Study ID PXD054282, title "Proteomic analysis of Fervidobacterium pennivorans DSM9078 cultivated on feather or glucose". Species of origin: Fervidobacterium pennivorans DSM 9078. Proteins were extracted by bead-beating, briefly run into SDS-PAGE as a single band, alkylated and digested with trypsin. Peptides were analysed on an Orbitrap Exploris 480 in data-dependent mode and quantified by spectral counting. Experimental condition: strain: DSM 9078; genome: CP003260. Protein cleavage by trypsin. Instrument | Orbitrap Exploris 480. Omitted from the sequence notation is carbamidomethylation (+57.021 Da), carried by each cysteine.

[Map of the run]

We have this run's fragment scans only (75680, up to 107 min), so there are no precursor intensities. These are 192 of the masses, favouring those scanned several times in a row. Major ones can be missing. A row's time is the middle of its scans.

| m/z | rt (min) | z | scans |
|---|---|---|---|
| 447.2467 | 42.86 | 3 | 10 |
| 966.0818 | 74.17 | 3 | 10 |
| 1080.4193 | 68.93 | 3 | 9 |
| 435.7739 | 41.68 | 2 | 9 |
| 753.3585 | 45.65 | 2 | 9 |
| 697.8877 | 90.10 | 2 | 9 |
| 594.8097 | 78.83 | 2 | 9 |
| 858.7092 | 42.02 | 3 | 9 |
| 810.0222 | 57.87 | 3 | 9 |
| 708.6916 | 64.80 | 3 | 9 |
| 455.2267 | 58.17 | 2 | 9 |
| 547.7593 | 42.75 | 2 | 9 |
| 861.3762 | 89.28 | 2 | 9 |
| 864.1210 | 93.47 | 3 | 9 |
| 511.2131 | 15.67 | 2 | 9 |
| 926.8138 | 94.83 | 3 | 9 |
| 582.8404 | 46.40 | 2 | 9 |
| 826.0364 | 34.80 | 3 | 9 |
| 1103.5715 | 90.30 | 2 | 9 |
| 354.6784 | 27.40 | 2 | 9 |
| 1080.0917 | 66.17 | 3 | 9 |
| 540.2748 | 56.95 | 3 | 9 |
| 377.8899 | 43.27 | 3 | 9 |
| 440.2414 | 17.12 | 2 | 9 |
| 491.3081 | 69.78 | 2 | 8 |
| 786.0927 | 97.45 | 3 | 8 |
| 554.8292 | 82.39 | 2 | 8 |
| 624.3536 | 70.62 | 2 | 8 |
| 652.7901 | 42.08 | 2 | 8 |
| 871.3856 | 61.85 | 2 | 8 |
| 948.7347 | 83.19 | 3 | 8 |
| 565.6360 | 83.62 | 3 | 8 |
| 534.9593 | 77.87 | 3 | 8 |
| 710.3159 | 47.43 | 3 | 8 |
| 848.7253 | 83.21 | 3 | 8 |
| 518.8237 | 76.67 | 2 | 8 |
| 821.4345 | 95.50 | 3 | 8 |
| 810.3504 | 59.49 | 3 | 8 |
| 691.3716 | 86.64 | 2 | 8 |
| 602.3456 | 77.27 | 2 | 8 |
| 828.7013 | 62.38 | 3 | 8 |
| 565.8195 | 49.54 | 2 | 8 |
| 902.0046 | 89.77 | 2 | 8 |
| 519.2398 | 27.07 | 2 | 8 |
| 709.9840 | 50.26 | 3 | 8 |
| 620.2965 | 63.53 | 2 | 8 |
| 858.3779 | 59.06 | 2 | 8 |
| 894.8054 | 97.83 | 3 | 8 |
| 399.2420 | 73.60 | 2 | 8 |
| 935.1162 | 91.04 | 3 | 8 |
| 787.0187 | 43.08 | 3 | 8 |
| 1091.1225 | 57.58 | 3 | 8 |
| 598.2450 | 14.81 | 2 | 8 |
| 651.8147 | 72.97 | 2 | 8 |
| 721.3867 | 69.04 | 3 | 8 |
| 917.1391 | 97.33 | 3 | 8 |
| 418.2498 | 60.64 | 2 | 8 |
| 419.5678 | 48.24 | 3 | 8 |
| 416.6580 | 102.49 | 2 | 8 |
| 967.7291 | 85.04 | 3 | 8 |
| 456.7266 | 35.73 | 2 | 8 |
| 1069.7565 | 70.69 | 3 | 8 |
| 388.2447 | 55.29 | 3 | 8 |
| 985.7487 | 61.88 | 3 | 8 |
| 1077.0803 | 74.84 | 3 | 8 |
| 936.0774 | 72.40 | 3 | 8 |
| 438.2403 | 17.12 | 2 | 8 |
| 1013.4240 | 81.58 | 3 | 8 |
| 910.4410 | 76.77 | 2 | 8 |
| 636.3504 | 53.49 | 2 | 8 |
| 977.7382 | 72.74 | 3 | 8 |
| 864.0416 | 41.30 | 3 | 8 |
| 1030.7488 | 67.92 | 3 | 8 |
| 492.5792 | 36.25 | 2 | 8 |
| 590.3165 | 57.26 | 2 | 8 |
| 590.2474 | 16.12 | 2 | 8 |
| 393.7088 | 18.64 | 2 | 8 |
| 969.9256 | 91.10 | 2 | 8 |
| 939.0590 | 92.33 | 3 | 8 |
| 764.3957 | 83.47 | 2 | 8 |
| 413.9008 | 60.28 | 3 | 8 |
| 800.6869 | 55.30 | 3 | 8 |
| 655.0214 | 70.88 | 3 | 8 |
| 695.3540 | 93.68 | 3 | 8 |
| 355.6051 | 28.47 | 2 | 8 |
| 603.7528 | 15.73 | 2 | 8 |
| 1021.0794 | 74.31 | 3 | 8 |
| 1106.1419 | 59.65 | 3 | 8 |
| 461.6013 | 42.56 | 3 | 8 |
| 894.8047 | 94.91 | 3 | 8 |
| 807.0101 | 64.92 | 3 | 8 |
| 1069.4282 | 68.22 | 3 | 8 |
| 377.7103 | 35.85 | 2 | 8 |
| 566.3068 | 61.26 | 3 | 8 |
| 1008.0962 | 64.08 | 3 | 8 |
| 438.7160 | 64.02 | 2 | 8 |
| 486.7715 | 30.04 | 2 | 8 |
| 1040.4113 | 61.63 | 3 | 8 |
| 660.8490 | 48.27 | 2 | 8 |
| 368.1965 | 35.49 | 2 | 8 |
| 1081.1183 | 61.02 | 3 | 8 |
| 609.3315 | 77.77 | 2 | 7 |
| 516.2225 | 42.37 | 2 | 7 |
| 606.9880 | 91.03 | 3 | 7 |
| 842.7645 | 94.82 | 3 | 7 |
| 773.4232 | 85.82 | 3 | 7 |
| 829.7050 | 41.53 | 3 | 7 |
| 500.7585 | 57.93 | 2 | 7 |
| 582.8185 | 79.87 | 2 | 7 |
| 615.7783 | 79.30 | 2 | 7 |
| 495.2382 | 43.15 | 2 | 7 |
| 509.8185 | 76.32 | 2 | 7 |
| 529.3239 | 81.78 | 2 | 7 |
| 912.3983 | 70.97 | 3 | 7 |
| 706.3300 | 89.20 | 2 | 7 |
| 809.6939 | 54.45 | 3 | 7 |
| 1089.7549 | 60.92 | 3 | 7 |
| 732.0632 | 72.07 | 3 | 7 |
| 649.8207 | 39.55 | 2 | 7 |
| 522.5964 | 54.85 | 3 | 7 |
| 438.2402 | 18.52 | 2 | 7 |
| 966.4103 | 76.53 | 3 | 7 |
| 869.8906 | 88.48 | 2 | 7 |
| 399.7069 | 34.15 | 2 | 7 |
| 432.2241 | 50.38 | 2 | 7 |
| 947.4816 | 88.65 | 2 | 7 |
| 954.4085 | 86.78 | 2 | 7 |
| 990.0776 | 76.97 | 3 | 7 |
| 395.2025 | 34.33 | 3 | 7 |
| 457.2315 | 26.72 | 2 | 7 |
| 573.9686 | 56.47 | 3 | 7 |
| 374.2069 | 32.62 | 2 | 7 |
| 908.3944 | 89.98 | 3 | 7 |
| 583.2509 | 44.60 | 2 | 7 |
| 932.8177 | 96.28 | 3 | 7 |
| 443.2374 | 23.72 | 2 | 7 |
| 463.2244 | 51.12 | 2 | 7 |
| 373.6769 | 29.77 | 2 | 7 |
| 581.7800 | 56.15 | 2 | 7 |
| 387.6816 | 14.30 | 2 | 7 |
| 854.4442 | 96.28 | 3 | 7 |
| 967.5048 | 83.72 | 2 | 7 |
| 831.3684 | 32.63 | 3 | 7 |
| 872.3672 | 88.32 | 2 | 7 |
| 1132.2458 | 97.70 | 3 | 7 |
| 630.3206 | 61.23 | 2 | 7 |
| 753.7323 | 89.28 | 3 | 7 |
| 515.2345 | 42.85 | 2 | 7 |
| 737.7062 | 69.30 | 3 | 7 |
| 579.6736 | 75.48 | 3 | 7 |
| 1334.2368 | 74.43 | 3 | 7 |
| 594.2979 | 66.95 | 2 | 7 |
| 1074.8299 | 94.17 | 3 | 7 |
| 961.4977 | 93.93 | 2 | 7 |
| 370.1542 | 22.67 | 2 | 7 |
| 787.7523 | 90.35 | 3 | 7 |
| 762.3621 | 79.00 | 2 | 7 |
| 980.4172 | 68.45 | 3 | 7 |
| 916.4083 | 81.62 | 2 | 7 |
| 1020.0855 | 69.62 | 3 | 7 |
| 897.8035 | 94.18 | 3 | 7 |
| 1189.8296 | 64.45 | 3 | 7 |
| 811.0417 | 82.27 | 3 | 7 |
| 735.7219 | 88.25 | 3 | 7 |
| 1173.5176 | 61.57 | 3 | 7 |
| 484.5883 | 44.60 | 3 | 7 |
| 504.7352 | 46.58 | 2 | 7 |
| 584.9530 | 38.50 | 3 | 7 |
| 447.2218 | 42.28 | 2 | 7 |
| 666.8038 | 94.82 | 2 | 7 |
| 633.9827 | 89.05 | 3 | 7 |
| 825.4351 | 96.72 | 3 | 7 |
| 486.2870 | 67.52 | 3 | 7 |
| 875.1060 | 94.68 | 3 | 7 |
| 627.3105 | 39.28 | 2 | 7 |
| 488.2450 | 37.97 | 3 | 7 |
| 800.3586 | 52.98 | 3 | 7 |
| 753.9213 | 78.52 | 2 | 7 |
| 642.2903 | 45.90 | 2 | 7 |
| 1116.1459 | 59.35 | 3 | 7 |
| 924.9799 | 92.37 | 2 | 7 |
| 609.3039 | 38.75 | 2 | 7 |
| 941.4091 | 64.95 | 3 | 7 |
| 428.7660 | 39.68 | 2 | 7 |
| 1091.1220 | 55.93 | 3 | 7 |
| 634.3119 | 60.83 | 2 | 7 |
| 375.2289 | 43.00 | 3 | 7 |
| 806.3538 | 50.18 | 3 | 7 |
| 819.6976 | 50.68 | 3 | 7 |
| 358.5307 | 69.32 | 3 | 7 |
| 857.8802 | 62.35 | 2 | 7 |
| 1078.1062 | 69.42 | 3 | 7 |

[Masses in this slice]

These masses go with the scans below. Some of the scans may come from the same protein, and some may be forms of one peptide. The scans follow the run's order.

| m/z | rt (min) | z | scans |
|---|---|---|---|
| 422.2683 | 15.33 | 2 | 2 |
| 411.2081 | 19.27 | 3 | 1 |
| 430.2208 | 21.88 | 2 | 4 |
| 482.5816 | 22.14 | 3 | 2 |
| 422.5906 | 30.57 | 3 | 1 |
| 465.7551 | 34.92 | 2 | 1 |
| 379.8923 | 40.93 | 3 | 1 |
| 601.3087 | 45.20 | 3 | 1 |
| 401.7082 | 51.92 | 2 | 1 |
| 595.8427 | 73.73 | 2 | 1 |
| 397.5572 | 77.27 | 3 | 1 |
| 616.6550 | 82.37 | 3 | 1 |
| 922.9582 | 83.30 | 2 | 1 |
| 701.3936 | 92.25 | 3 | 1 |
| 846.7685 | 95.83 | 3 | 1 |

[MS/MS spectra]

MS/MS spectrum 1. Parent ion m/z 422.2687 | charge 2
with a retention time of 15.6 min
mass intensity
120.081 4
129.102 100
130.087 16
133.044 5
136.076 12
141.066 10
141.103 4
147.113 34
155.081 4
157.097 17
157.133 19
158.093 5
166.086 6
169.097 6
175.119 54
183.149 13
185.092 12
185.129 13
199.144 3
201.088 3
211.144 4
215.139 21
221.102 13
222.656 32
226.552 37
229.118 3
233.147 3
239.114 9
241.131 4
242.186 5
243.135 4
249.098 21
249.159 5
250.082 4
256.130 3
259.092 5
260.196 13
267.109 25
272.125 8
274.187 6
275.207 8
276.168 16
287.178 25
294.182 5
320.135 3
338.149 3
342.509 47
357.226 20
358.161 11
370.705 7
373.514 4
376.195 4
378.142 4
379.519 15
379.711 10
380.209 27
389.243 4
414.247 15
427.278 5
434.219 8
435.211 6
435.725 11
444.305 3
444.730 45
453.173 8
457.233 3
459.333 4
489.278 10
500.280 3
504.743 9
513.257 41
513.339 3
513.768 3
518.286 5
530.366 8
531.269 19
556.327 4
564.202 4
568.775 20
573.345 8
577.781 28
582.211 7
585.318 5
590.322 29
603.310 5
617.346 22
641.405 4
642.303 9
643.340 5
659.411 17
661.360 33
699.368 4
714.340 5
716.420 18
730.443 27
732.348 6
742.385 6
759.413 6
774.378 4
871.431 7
Peak labels: 129.102 y1-H2O, 130.087 y1-NH3, 147.113 y1, 157.133 a2, 185.129 b2, 275.207 y2, 459.333 y4, 513.339 y5-NH3, 530.366 y5, 641.405 y6-H2O, 659.411 y6, 730.443 y7
First choice: IAEAALKK [90%]
Source protein: Uncharacterized protein (Ferpe_0829, H9UBQ2)

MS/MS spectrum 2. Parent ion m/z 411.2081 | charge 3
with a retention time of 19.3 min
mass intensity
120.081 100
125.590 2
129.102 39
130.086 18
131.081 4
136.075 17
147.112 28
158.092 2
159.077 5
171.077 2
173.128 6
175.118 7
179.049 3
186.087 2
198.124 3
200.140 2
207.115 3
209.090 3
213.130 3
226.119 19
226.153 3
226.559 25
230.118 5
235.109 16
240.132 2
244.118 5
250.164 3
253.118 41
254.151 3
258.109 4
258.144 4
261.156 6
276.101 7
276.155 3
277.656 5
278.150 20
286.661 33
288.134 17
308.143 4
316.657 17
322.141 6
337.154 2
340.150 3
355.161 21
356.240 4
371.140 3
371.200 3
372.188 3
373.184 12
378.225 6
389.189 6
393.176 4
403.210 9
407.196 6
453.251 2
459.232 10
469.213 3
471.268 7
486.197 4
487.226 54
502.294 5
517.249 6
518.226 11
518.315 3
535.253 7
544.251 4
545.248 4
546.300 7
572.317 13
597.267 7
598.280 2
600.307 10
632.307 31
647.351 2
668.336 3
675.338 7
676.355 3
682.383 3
Peak labels: 129.102 y1-H2O, 130.086 y1-NH3, 147.112 y1, 235.109 b4-H2O++, 244.118 b4++, 278.150 y2, 308.143 y5-NH3++, 316.657 y5++, 355.161 int PQE, 373.184 b3, 389.189 y3-H2O, 407.196 y3, 459.232 a4, 469.213 b4-H2O, 487.226 b4, 517.249 y4-H2O, 518.226 y4-NH3, 535.253 y4, 572.317 a5, 600.307 b5, 632.307 y5
First choice: TDRNIPQEMK [99%]
Source protein: Uncharacterized protein (Ferpe_0829, H9UBQ2)

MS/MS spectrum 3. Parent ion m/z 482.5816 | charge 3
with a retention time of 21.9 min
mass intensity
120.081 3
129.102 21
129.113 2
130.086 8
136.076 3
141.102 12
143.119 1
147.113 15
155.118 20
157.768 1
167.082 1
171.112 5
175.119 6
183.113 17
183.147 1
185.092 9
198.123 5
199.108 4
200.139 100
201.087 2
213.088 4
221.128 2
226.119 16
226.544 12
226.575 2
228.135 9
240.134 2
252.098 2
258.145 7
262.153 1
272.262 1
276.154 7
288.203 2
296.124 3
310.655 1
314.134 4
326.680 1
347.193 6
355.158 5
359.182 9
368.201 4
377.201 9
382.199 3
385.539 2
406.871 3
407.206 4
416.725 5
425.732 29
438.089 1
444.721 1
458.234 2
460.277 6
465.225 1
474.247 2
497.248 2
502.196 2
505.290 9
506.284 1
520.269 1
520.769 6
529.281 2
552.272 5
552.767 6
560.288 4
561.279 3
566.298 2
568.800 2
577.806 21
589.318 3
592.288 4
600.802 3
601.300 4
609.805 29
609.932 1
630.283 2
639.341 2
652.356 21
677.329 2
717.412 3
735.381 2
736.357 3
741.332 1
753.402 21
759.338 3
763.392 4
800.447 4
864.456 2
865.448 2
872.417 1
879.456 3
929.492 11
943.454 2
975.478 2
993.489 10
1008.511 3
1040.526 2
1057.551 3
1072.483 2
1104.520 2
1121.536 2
Peak labels: 129.102 y1-H2O, 130.086 y1-NH3, 147.113 y1, 200.139 a2, 228.135 b2, 258.145 y2-H2O, 276.154 y2, 347.193 y3, 406.871 y10+++, 407.206 y10+++ iso1, 460.277 y4, 497.248 y8++, 502.196 int PQEM[Oxidation], 529.281 y9-CH4SO++, 552.272 y9-H2O++, 552.767 y9-NH3++, 561.279 y9++, 577.806 y10-CH4SO++, 589.318 y5, 600.802 y10-H2O++, 601.300 y10-NH3++, 609.805 y10++, 717.412 y6, 759.338 int PQEM[Oxidation]KE, 800.447 y7-CH4SO, 864.456 y7, 929.492 y8-CH4SO, 975.478 y8-H2O, 993.489 y8, 1057.551 y9-CH4SO, 1104.520 y9-NH3, 1121.536 y9
First choice: NIPQEM[Oxidation]KELAEK [99%]
Source protein: Uncharacterized protein (Ferpe_0829, H9UBQ2)

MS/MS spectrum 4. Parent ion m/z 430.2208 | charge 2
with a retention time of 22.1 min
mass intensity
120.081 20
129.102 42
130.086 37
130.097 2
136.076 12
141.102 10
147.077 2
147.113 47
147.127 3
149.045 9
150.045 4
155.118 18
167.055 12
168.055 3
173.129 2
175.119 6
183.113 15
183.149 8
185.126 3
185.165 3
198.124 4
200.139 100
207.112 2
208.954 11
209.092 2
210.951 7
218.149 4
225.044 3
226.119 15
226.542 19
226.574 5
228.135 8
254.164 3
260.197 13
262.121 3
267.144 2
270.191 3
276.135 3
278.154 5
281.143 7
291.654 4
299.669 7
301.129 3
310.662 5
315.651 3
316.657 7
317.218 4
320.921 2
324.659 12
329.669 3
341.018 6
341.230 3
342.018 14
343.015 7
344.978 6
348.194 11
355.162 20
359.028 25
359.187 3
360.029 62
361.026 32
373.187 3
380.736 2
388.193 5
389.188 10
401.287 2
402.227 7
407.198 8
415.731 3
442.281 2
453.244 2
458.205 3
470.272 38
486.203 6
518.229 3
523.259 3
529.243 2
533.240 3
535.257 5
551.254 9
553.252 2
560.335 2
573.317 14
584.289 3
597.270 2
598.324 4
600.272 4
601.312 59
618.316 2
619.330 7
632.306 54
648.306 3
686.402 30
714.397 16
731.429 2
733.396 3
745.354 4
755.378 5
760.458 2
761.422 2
Relative to scan 2, this peptide measures about 372.18 Da lighter. Shared peaks include that scan's y1, y2, y3, y4, y5 and y5++. Shifted by that mass: that scan's b5 to 228.135 (b2 here).
Peak labels: 129.102 y1-H2O, 130.086 y1-NH3, 147.113 y1, 200.139 a2, 228.135 b2, 278.154 y2, 316.657 y5++, 355.162 int PQE, 389.188 y3-H2O, 407.198 y3, 453.244 b4, 486.203 int PQEM, 518.229 y4-NH3, 535.257 y4, 632.306 y5
First choice: NIPQEMK [99%]
Source protein: Uncharacterized protein (Ferpe_0829, H9UBQ2)

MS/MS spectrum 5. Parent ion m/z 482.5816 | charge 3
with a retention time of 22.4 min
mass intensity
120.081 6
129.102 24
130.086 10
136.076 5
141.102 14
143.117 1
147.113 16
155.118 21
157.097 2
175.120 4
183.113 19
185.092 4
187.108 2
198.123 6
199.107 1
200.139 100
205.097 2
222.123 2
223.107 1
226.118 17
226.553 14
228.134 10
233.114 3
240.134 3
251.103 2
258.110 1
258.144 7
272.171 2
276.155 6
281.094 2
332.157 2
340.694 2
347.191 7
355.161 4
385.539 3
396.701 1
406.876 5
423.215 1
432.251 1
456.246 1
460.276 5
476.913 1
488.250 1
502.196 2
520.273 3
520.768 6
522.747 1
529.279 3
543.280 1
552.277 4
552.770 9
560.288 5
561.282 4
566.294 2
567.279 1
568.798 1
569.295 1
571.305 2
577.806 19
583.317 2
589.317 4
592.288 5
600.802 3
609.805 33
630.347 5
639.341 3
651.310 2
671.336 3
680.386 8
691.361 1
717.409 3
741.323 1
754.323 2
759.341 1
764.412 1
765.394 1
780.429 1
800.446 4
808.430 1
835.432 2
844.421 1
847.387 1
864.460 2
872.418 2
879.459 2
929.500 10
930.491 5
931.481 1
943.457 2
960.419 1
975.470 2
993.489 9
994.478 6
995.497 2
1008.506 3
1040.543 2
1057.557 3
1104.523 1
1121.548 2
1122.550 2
The same precursor as scan 3 and at about the same time. Shared peaks include scan 3's y3, y4, y5, y6, y8, y9, y9++ and y10++.
Peak labels: 129.102 y1-H2O, 130.086 y1-NH3, 147.113 y1, 198.123 int PQ-CO, 200.139 a2, 226.118 int PQ, 228.134 b2, 258.110 int QE, 258.144 y2-H2O, 276.155 y2, 347.191 y3, 355.161 int PQE, 460.276 y4, 488.250 y8-H2O++, 502.196 int PQEM[Oxidation], 529.279 y9-CH4SO++, 552.277 y9-H2O++, 552.770 y9-NH3++, 561.282 y9++, 571.305 y5-H2O, 577.806 y10-CH4SO++, 589.317 y5, 600.802 y10-H2O++, 609.805 y10++, 717.409 y6, 800.446 y7-CH4SO, 975.470 y8-H2O, 993.489 y8, 1057.557 y9-CH4SO, 1104.523 y9-NH3, 1121.548 y9, 1122.550 y9 iso1
First choice: NIPQEM[Oxidation]KELAEK [99%]
Source protein: Uncharacterized protein (Ferpe_0829, H9UBQ2)

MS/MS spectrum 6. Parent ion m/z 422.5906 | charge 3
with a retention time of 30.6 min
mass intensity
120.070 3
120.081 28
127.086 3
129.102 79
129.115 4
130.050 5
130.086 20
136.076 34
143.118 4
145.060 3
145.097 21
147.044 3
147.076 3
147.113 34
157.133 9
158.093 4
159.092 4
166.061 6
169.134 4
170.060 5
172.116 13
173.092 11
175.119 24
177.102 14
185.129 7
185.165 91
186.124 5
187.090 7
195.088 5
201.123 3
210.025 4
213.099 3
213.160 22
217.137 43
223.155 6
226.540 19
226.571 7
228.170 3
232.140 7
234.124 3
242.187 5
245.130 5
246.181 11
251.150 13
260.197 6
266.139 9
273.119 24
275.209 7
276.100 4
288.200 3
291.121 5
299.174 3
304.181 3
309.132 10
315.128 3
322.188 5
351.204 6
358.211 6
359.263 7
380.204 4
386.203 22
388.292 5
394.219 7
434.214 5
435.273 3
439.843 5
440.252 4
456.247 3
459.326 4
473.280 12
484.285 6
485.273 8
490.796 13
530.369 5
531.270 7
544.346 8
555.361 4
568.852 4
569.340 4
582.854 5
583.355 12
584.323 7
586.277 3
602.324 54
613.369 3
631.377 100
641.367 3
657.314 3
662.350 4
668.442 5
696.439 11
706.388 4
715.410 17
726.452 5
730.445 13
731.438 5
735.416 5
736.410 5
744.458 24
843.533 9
Against scan 1, the neutral mass is about 422.23 Da heavier. Recurring here: scan 1's y1, y2, y4, y5 and y7.
Peak labels: 129.102 y1-H2O, 130.086 y1-NH3, 145.097 a2, 147.113 y1, 173.092 b2, 275.209 y2, 304.181 b6++, 388.292 y3, 459.326 y4, 490.796 y9++, 530.369 y5, 582.854 y11++, 730.445 y7, 736.410 b7, 843.533 y8
First choice: TAIHIAEAALKK [90%]
Source protein: Uncharacterized protein (Ferpe_0829, H9UBQ2)

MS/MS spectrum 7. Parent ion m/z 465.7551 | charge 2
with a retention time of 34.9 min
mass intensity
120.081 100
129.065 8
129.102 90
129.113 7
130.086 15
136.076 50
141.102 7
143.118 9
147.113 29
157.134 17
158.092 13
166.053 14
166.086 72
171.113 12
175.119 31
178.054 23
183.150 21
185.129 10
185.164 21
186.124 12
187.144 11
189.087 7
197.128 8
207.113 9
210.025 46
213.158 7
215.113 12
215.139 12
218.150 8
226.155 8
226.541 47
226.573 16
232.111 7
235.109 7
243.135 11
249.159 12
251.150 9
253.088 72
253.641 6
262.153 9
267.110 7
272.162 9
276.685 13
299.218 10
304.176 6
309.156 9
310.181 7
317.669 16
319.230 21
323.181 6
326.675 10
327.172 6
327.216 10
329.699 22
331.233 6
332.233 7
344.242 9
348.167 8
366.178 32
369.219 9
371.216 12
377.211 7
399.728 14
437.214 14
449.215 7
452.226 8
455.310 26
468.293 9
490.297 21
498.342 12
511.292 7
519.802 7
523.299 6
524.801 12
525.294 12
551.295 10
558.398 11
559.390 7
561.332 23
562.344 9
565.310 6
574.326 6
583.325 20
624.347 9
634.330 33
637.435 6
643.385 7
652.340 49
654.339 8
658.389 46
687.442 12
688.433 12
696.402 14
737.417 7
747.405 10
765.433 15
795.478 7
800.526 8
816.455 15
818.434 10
Peak labels: 120.081 immonium F, 166.086 y1, 186.124 b2, 317.669 b6-H2O++, 323.181 b3, 326.675 b6++, 348.167 int HEV-H2O, 366.178 int HEV, 452.226 b4, 523.299 a5, 551.295 b5, 624.347 a6, 634.330 b6-H2O, 652.340 b6, 765.433 b7
First choice: KGHEVTIF [98%]
Source protein: Uncharacterized protein (Ferpe_0829, H9UBQ2)

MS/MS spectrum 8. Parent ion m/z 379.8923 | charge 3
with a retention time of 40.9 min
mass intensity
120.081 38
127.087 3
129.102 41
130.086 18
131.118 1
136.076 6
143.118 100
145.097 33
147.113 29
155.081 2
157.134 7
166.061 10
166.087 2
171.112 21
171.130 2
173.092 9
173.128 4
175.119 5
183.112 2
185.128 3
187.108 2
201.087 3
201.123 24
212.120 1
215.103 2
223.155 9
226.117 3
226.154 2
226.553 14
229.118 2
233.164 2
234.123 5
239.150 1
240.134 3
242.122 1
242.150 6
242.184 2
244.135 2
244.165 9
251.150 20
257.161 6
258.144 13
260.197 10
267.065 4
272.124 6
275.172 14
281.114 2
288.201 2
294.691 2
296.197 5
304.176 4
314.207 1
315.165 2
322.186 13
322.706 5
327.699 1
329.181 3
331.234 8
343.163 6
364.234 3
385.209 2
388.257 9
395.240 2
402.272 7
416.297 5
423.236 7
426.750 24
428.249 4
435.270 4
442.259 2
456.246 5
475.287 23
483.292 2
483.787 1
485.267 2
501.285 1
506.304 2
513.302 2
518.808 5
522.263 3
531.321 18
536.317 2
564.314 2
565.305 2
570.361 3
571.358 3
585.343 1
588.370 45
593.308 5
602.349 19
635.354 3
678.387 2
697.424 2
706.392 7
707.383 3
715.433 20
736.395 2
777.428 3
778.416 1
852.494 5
Against scan 6, this peptide measures about 128.09 Da lighter. The peaks in common include that scan's b2, b6++, b7 and y1. Moved by the same mass: that scan's y3 to 260.197 (y2 here), y4 to 331.234 (y3 here), y5 to 402.272 (y4 here), y7 to 602.349 (y6 here), y8 to 715.433 (y7 here).
Peak labels: 129.102 y1-H2O, 130.086 y1-NH3, 145.097 a2, 147.113 y1, 155.081 b2-H2O, 173.092 b2, 212.120 b4++, 242.184 y2-H2O, 260.197 y2, 272.124 int AEA, 304.176 b6++, 314.207 y3-NH3, 322.186 int AIH, 331.234 y3, 343.163 int AEAA, 364.234 int IHI, 385.209 int IAEA, 395.240 a4, 402.272 y4, 423.236 b4, 426.750 y8++, 435.270 int AIHI, 483.292 y9++, 513.302 y5-H2O, 518.808 y10++, 531.321 y5, 536.317 b5, 602.349 y6, 697.424 y7-H2O, 715.433 y7, 736.395 b7, 852.494 y8
First choice: TAIHIAEAALK [99%]
Source protein: Uncharacterized protein (Ferpe_0829, H9UBQ2)

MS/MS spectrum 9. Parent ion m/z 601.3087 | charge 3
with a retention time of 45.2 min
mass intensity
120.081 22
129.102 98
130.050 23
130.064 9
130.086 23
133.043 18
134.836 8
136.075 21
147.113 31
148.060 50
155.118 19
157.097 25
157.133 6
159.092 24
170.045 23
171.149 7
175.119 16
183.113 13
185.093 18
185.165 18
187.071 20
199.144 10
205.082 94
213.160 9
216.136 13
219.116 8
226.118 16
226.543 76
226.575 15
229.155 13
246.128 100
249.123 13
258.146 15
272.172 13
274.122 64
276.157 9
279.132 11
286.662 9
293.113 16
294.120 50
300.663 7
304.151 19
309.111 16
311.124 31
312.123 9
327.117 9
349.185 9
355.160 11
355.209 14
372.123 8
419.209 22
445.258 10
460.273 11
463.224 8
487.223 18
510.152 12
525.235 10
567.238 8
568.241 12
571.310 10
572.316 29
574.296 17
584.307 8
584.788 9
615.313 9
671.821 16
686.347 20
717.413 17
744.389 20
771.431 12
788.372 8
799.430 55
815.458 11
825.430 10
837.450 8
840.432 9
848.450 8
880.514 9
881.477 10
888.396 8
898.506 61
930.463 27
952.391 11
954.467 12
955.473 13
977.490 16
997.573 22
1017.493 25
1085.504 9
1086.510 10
Compared with scan 2, the neutral mass is about 570.30 Da heavier. Shared peaks include that scan's b4 and y1. Moved by the same mass: scan 2's y2 to 848.450 (y7 here), y3 to 977.490 (y8 here).
Peak labels: 129.102 y1-H2O, 130.086 y1-NH3, 147.113 y1, 258.146 y2-H2O, 276.157 y2, 300.663 b5++, 349.185 b6++, 460.273 y4, 487.223 b4, 571.310 y5-H2O, 671.821 b11++, 717.413 y6, 825.430 b7, 848.450 y7, 954.467 b8, 955.473 b8 iso1, 977.490 y8, 1085.504 b9, 1086.510 b9 iso1
First choice: TDRNIPQEMKELAEK [90%]
Source protein: Uncharacterized protein (Ferpe_0829, H9UBQ2)

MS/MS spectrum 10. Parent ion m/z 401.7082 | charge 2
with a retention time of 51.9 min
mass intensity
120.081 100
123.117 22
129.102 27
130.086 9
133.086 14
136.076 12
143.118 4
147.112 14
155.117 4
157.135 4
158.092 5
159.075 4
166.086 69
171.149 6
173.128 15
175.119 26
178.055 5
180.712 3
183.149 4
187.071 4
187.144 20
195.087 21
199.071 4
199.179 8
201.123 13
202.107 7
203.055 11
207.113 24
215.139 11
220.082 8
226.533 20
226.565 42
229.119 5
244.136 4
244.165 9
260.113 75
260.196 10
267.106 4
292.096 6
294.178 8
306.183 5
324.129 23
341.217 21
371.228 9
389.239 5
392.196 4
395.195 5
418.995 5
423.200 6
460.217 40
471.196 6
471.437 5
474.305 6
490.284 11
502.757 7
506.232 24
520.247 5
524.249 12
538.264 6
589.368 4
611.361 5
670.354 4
Relative to scan 7, this peptide measures about 128.09 Da lighter. The peaks in common include scan 7's y1. Shifted by that mass: scan 7's b3 to 195.087 (b2 here), b4 to 324.129 (b3 here), b5 to 423.200 (b4 here), b6 to 524.249 (b5 here).
Peak labels: 120.081 immonium F, 166.086 y1, 195.087 b2, 324.129 b3, 423.200 b4, 506.232 b5-H2O, 524.249 b5
First choice: GHEVTIF [95%]
Source protein: Uncharacterized protein (Ferpe_0829, H9UBQ2)

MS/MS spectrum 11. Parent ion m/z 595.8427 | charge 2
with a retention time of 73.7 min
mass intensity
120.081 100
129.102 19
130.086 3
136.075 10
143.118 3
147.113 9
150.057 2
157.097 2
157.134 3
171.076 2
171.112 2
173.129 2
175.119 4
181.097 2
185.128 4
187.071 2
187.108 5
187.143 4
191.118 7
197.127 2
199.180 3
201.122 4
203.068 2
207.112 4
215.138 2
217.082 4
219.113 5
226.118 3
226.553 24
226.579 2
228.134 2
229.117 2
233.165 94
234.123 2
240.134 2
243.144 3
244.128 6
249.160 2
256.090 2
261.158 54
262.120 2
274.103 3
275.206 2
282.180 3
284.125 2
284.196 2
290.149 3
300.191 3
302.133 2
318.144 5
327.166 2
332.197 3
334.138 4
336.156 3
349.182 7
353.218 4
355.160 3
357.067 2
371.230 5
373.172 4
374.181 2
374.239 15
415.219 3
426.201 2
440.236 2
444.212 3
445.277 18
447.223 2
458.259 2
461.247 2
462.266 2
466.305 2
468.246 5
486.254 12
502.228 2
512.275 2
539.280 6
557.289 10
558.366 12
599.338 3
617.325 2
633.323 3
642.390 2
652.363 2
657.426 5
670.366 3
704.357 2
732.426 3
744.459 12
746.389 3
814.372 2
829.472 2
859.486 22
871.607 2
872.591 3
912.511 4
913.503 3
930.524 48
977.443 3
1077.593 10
Peak labels: 120.081 immonium F, 129.102 y1-H2O, 130.086 y1-NH3, 147.113 y1, 157.134 int LA-CO, 185.128 int LA, 187.071 int AD, 187.108 int SV, 191.118 int FA-CO, 203.068 int DS, 219.113 int FA, 228.134 int IN, 233.165 a2, 243.144 b2-H2O, 244.128 y2-NH3, 256.090 int ADS-H2O, 261.158 b2, 274.103 int ADS, 282.180 int SVL-H2O, 284.125 int DSV-H2O, 284.196 int VLA, 300.191 int SVL, 302.133 int DSV, 332.197 b3, 334.138 int FAD, 371.230 int SVLA, 373.172 int ADSV, 374.239 y3, 415.219 int DSVL, 445.277 y4, 447.223 b4, 558.366 y5, 633.323 b6, 657.426 y6, 744.459 y7, 859.486 y8, 912.511 b9-H2O, 913.503 y9-NH3, 930.524 b9, 1077.593 y10
First choice: LFADSVLAINK [99%]
Source protein: Uncharacterized protein (Ferpe_0829, H9UBQ2)

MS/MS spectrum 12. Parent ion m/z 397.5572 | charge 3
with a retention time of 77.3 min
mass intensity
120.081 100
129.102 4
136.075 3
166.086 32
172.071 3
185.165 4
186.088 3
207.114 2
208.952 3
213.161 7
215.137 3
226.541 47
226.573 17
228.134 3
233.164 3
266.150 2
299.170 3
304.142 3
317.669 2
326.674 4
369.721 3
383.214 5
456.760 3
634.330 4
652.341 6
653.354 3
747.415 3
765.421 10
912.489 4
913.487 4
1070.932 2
Against scan 7, the neutral mass is about 260.15 Da heavier. Shared peaks include scan 7's b6, b6++, b7 and y1.
Peak labels: 120.081 immonium F, 166.086 y1, 215.137 int TI, 317.669 b6-H2O++, 326.674 b6++, 383.214 b7++, 634.330 b6-H2O, 652.341 b6, 747.415 b7-H2O, 765.421 b7, 912.489 b8, 913.487 b8 iso1
First choice: KGHEVTIFLF [80%]
Source protein: Uncharacterized protein (Ferpe_0829, H9UBQ2), if the peptide is right

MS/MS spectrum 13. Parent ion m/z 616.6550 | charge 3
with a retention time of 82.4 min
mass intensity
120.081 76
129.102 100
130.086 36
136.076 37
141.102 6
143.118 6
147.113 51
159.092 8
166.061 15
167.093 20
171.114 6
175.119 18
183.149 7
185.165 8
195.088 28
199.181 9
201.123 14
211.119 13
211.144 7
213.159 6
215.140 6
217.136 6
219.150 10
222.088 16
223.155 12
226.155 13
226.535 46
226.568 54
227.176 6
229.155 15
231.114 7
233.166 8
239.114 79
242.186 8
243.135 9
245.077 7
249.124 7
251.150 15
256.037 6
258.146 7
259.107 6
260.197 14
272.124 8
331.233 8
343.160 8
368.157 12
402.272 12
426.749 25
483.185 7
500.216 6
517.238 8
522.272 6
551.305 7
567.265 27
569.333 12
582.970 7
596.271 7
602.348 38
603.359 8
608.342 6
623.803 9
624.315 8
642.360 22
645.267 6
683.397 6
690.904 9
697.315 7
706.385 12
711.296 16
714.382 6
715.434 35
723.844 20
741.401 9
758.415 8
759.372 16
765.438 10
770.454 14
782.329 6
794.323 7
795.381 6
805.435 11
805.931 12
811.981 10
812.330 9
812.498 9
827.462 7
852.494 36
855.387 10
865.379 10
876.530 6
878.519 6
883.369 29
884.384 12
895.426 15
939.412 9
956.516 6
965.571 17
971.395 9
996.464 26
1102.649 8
Relative to scan 8, this peptide measures about 710.29 Da heavier. Shared peaks include scan 8's y1, y2, y3, y4, y6, y7, y8 and y8++. Moved by the same mass, divided by the ion's charge: scan 8's b2 to 883.369 (b8 here), b4++ to 567.265 (b10++ here).
Peak labels: 129.102 y1-H2O, 130.086 y1-NH3, 147.113 y1, 211.119 a2, 239.114 b2, 242.186 y2-H2O, 260.197 y2, 272.124 int AEA, 331.233 y3, 343.160 int AEAA, 368.157 b3, 402.272 y4, 426.749 y8++, 483.185 b4, 567.265 b10++, 569.333 y11++, 582.970 y16+++, 596.271 b5, 602.348 y6, 623.803 b11++, 683.397 y13++, 711.296 b6, 715.434 y7, 723.844 b13++, 759.372 b14++, 794.323 b7-H2O, 805.435 y15++, 805.931 y15++ iso1, 812.330 b7, 852.494 y8, 855.387 a8, 865.379 b8-H2O, 883.369 b8, 965.571 y9, 996.464 b9
First choice: THEDLDTAIHIAEAALK [99%]
Source protein: Uncharacterized protein (Ferpe_0829, H9UBQ2)

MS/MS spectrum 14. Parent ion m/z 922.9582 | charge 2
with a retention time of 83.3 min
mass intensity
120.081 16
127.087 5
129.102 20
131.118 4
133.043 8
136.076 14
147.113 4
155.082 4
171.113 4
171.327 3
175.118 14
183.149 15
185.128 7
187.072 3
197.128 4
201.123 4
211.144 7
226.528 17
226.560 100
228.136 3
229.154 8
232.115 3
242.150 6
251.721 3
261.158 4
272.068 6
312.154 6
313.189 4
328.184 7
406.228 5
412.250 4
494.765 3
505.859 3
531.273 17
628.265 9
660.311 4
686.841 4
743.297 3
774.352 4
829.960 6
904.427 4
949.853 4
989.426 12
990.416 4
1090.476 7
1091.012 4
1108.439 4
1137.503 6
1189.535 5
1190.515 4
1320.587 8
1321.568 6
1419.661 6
Peak labels: 136.076 immonium Y, 185.128 b2, 628.265 y5, 774.352 y13++, 989.426 y8, 1090.476 y9, 1189.535 y10, 1320.587 y11, 1419.661 y12
First choice: IAIQVMVTPYTHEDLD [99%]
Source protein: Uncharacterized protein (Ferpe_0829, H9UBQ2)

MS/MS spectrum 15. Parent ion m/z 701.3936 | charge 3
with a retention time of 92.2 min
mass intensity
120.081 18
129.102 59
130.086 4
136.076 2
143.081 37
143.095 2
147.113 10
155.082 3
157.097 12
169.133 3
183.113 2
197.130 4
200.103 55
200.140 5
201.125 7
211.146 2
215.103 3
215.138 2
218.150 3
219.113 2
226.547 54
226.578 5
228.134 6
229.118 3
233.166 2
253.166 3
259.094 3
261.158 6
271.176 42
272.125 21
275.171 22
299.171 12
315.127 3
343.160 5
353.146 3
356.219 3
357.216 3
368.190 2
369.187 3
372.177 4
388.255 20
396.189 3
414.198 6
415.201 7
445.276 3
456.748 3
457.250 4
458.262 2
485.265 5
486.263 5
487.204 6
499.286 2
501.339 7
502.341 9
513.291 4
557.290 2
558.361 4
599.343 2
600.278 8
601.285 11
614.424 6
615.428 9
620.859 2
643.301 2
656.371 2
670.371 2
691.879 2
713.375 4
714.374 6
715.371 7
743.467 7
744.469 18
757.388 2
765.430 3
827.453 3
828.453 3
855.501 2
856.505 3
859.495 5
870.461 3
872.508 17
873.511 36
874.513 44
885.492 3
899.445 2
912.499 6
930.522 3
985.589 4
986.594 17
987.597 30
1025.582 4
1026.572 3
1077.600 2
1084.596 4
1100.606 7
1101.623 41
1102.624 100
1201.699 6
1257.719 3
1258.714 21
Relative to scan 11, the neutral mass is about 911.49 Da heavier. Recurring here: that scan's y1, y4, y5, y7, y8 and y10.
Peak labels: 120.081 immonium F, 129.102 y1-H2O, 130.086 y1-NH3, 147.113 y1, 261.158 y2, 357.216 y3-NH3, 445.276 y4, 456.748 b8++, 457.250 y9-NH3++, 513.291 b9++, 558.361 y5, 714.374 b13-H2O++, 744.469 y7, 765.430 b7, 859.495 y8, 912.499 b8, 930.522 y9, 1025.582 b9, 1077.600 y10
First choice: KGHEVTIFLFADSVLAINK [90%]
Source protein: Uncharacterized protein (Ferpe_0829, H9UBQ2)
Probable second peptide in the scan: AAGVDIEELIIGAK, charge 2, m/z 699.90; its peaks: 143.081 b2, 200.103 b3, 218.150 y2, 275.171 y3, 299.171 b4, 388.255 y4, 414.198 b5, 501.339 y5, 614.424 y6, 743.467 y7, 872.508 y8

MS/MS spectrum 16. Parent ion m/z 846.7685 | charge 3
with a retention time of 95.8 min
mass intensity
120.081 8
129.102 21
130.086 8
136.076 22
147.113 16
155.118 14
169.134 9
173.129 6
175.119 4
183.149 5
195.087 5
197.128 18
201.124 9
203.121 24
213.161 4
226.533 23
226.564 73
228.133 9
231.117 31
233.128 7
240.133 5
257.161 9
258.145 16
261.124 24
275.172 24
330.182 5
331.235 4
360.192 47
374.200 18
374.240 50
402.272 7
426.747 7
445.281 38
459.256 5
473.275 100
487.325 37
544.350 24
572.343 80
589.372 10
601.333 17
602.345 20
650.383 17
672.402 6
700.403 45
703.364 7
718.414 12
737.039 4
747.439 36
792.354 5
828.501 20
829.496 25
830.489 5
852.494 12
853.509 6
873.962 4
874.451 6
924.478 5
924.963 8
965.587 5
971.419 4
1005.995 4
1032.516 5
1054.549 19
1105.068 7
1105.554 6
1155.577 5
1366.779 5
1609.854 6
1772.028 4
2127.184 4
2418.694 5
Relative to scan 13, the neutral mass is about 690.34 Da heavier. The peaks in common include scan 13's y1, y3, y4, y6, y8, y8++ and y9.
Peak labels: 129.102 y1-H2O, 130.086 y1-NH3, 136.076 immonium Y, 147.113 y1, 203.121 a2, 231.117 b2, 330.182 b3, 331.235 y3, 402.272 y4, 426.747 y8++, 602.345 y6, 737.039 y20+++, 852.494 y8, 873.962 y16++, 924.478 y17++, 965.587 y9, 1005.995 y18++, 1054.549 y19++, 1105.068 y20++, 1609.854 y15
First choice: VMVTPYTHEDLDTAIHIAEAALK [99%]
Source protein: Uncharacterized protein (Ferpe_0829, H9UBQ2)

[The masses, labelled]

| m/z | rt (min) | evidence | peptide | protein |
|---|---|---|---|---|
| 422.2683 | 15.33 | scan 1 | IAEAALKK | Uncharacterized protein (H9UBQ2) |
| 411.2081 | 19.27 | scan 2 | TDRNIPQEMK | Uncharacterized protein (H9UBQ2) |
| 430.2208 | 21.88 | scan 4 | NIPQEMK | Uncharacterized protein (H9UBQ2) |
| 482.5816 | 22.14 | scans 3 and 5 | NIPQEM[Oxidation]KELAEK | Uncharacterized protein (H9UBQ2) |
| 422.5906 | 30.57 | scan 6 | TAIHIAEAALKK | Uncharacterized protein (H9UBQ2) |
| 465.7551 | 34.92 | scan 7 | KGHEVTIF | Uncharacterized protein (H9UBQ2) |
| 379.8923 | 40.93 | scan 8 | TAIHIAEAALK | Uncharacterized protein (H9UBQ2) |
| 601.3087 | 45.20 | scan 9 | TDRNIPQEMKELAEK | Uncharacterized protein (H9UBQ2) |
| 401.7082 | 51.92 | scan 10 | GHEVTIF | Uncharacterized protein (H9UBQ2) |
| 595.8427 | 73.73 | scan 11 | LFADSVLAINK | Uncharacterized protein (H9UBQ2) |
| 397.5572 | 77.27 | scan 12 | KGHEVTIFLF (uncertain) | Uncharacterized protein (H9UBQ2), if the peptide is right |
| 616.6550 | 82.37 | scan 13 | THEDLDTAIHIAEAALK | Uncharacterized protein (H9UBQ2) |
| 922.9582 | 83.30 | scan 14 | IAIQVMVTPYTHEDLD | Uncharacterized protein (H9UBQ2) |
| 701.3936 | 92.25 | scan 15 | KGHEVTIFLFADSVLAINK | Uncharacterized protein (H9UBQ2) |
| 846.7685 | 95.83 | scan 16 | VMVTPYTHEDLDTAIHIAEAALK | Uncharacterized protein (H9UBQ2) |

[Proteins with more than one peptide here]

- Scans 1, 2, 3, 4, 5, 6, 7, 8, 9, 10, 11, 13, 14, 15 and 16: 14 peptides of Uncharacterized protein (Ferpe_0829, H9UBQ2). These scans cover residues 3-48 and 55-69 of its 117 residues. Scan 12 may belong here too.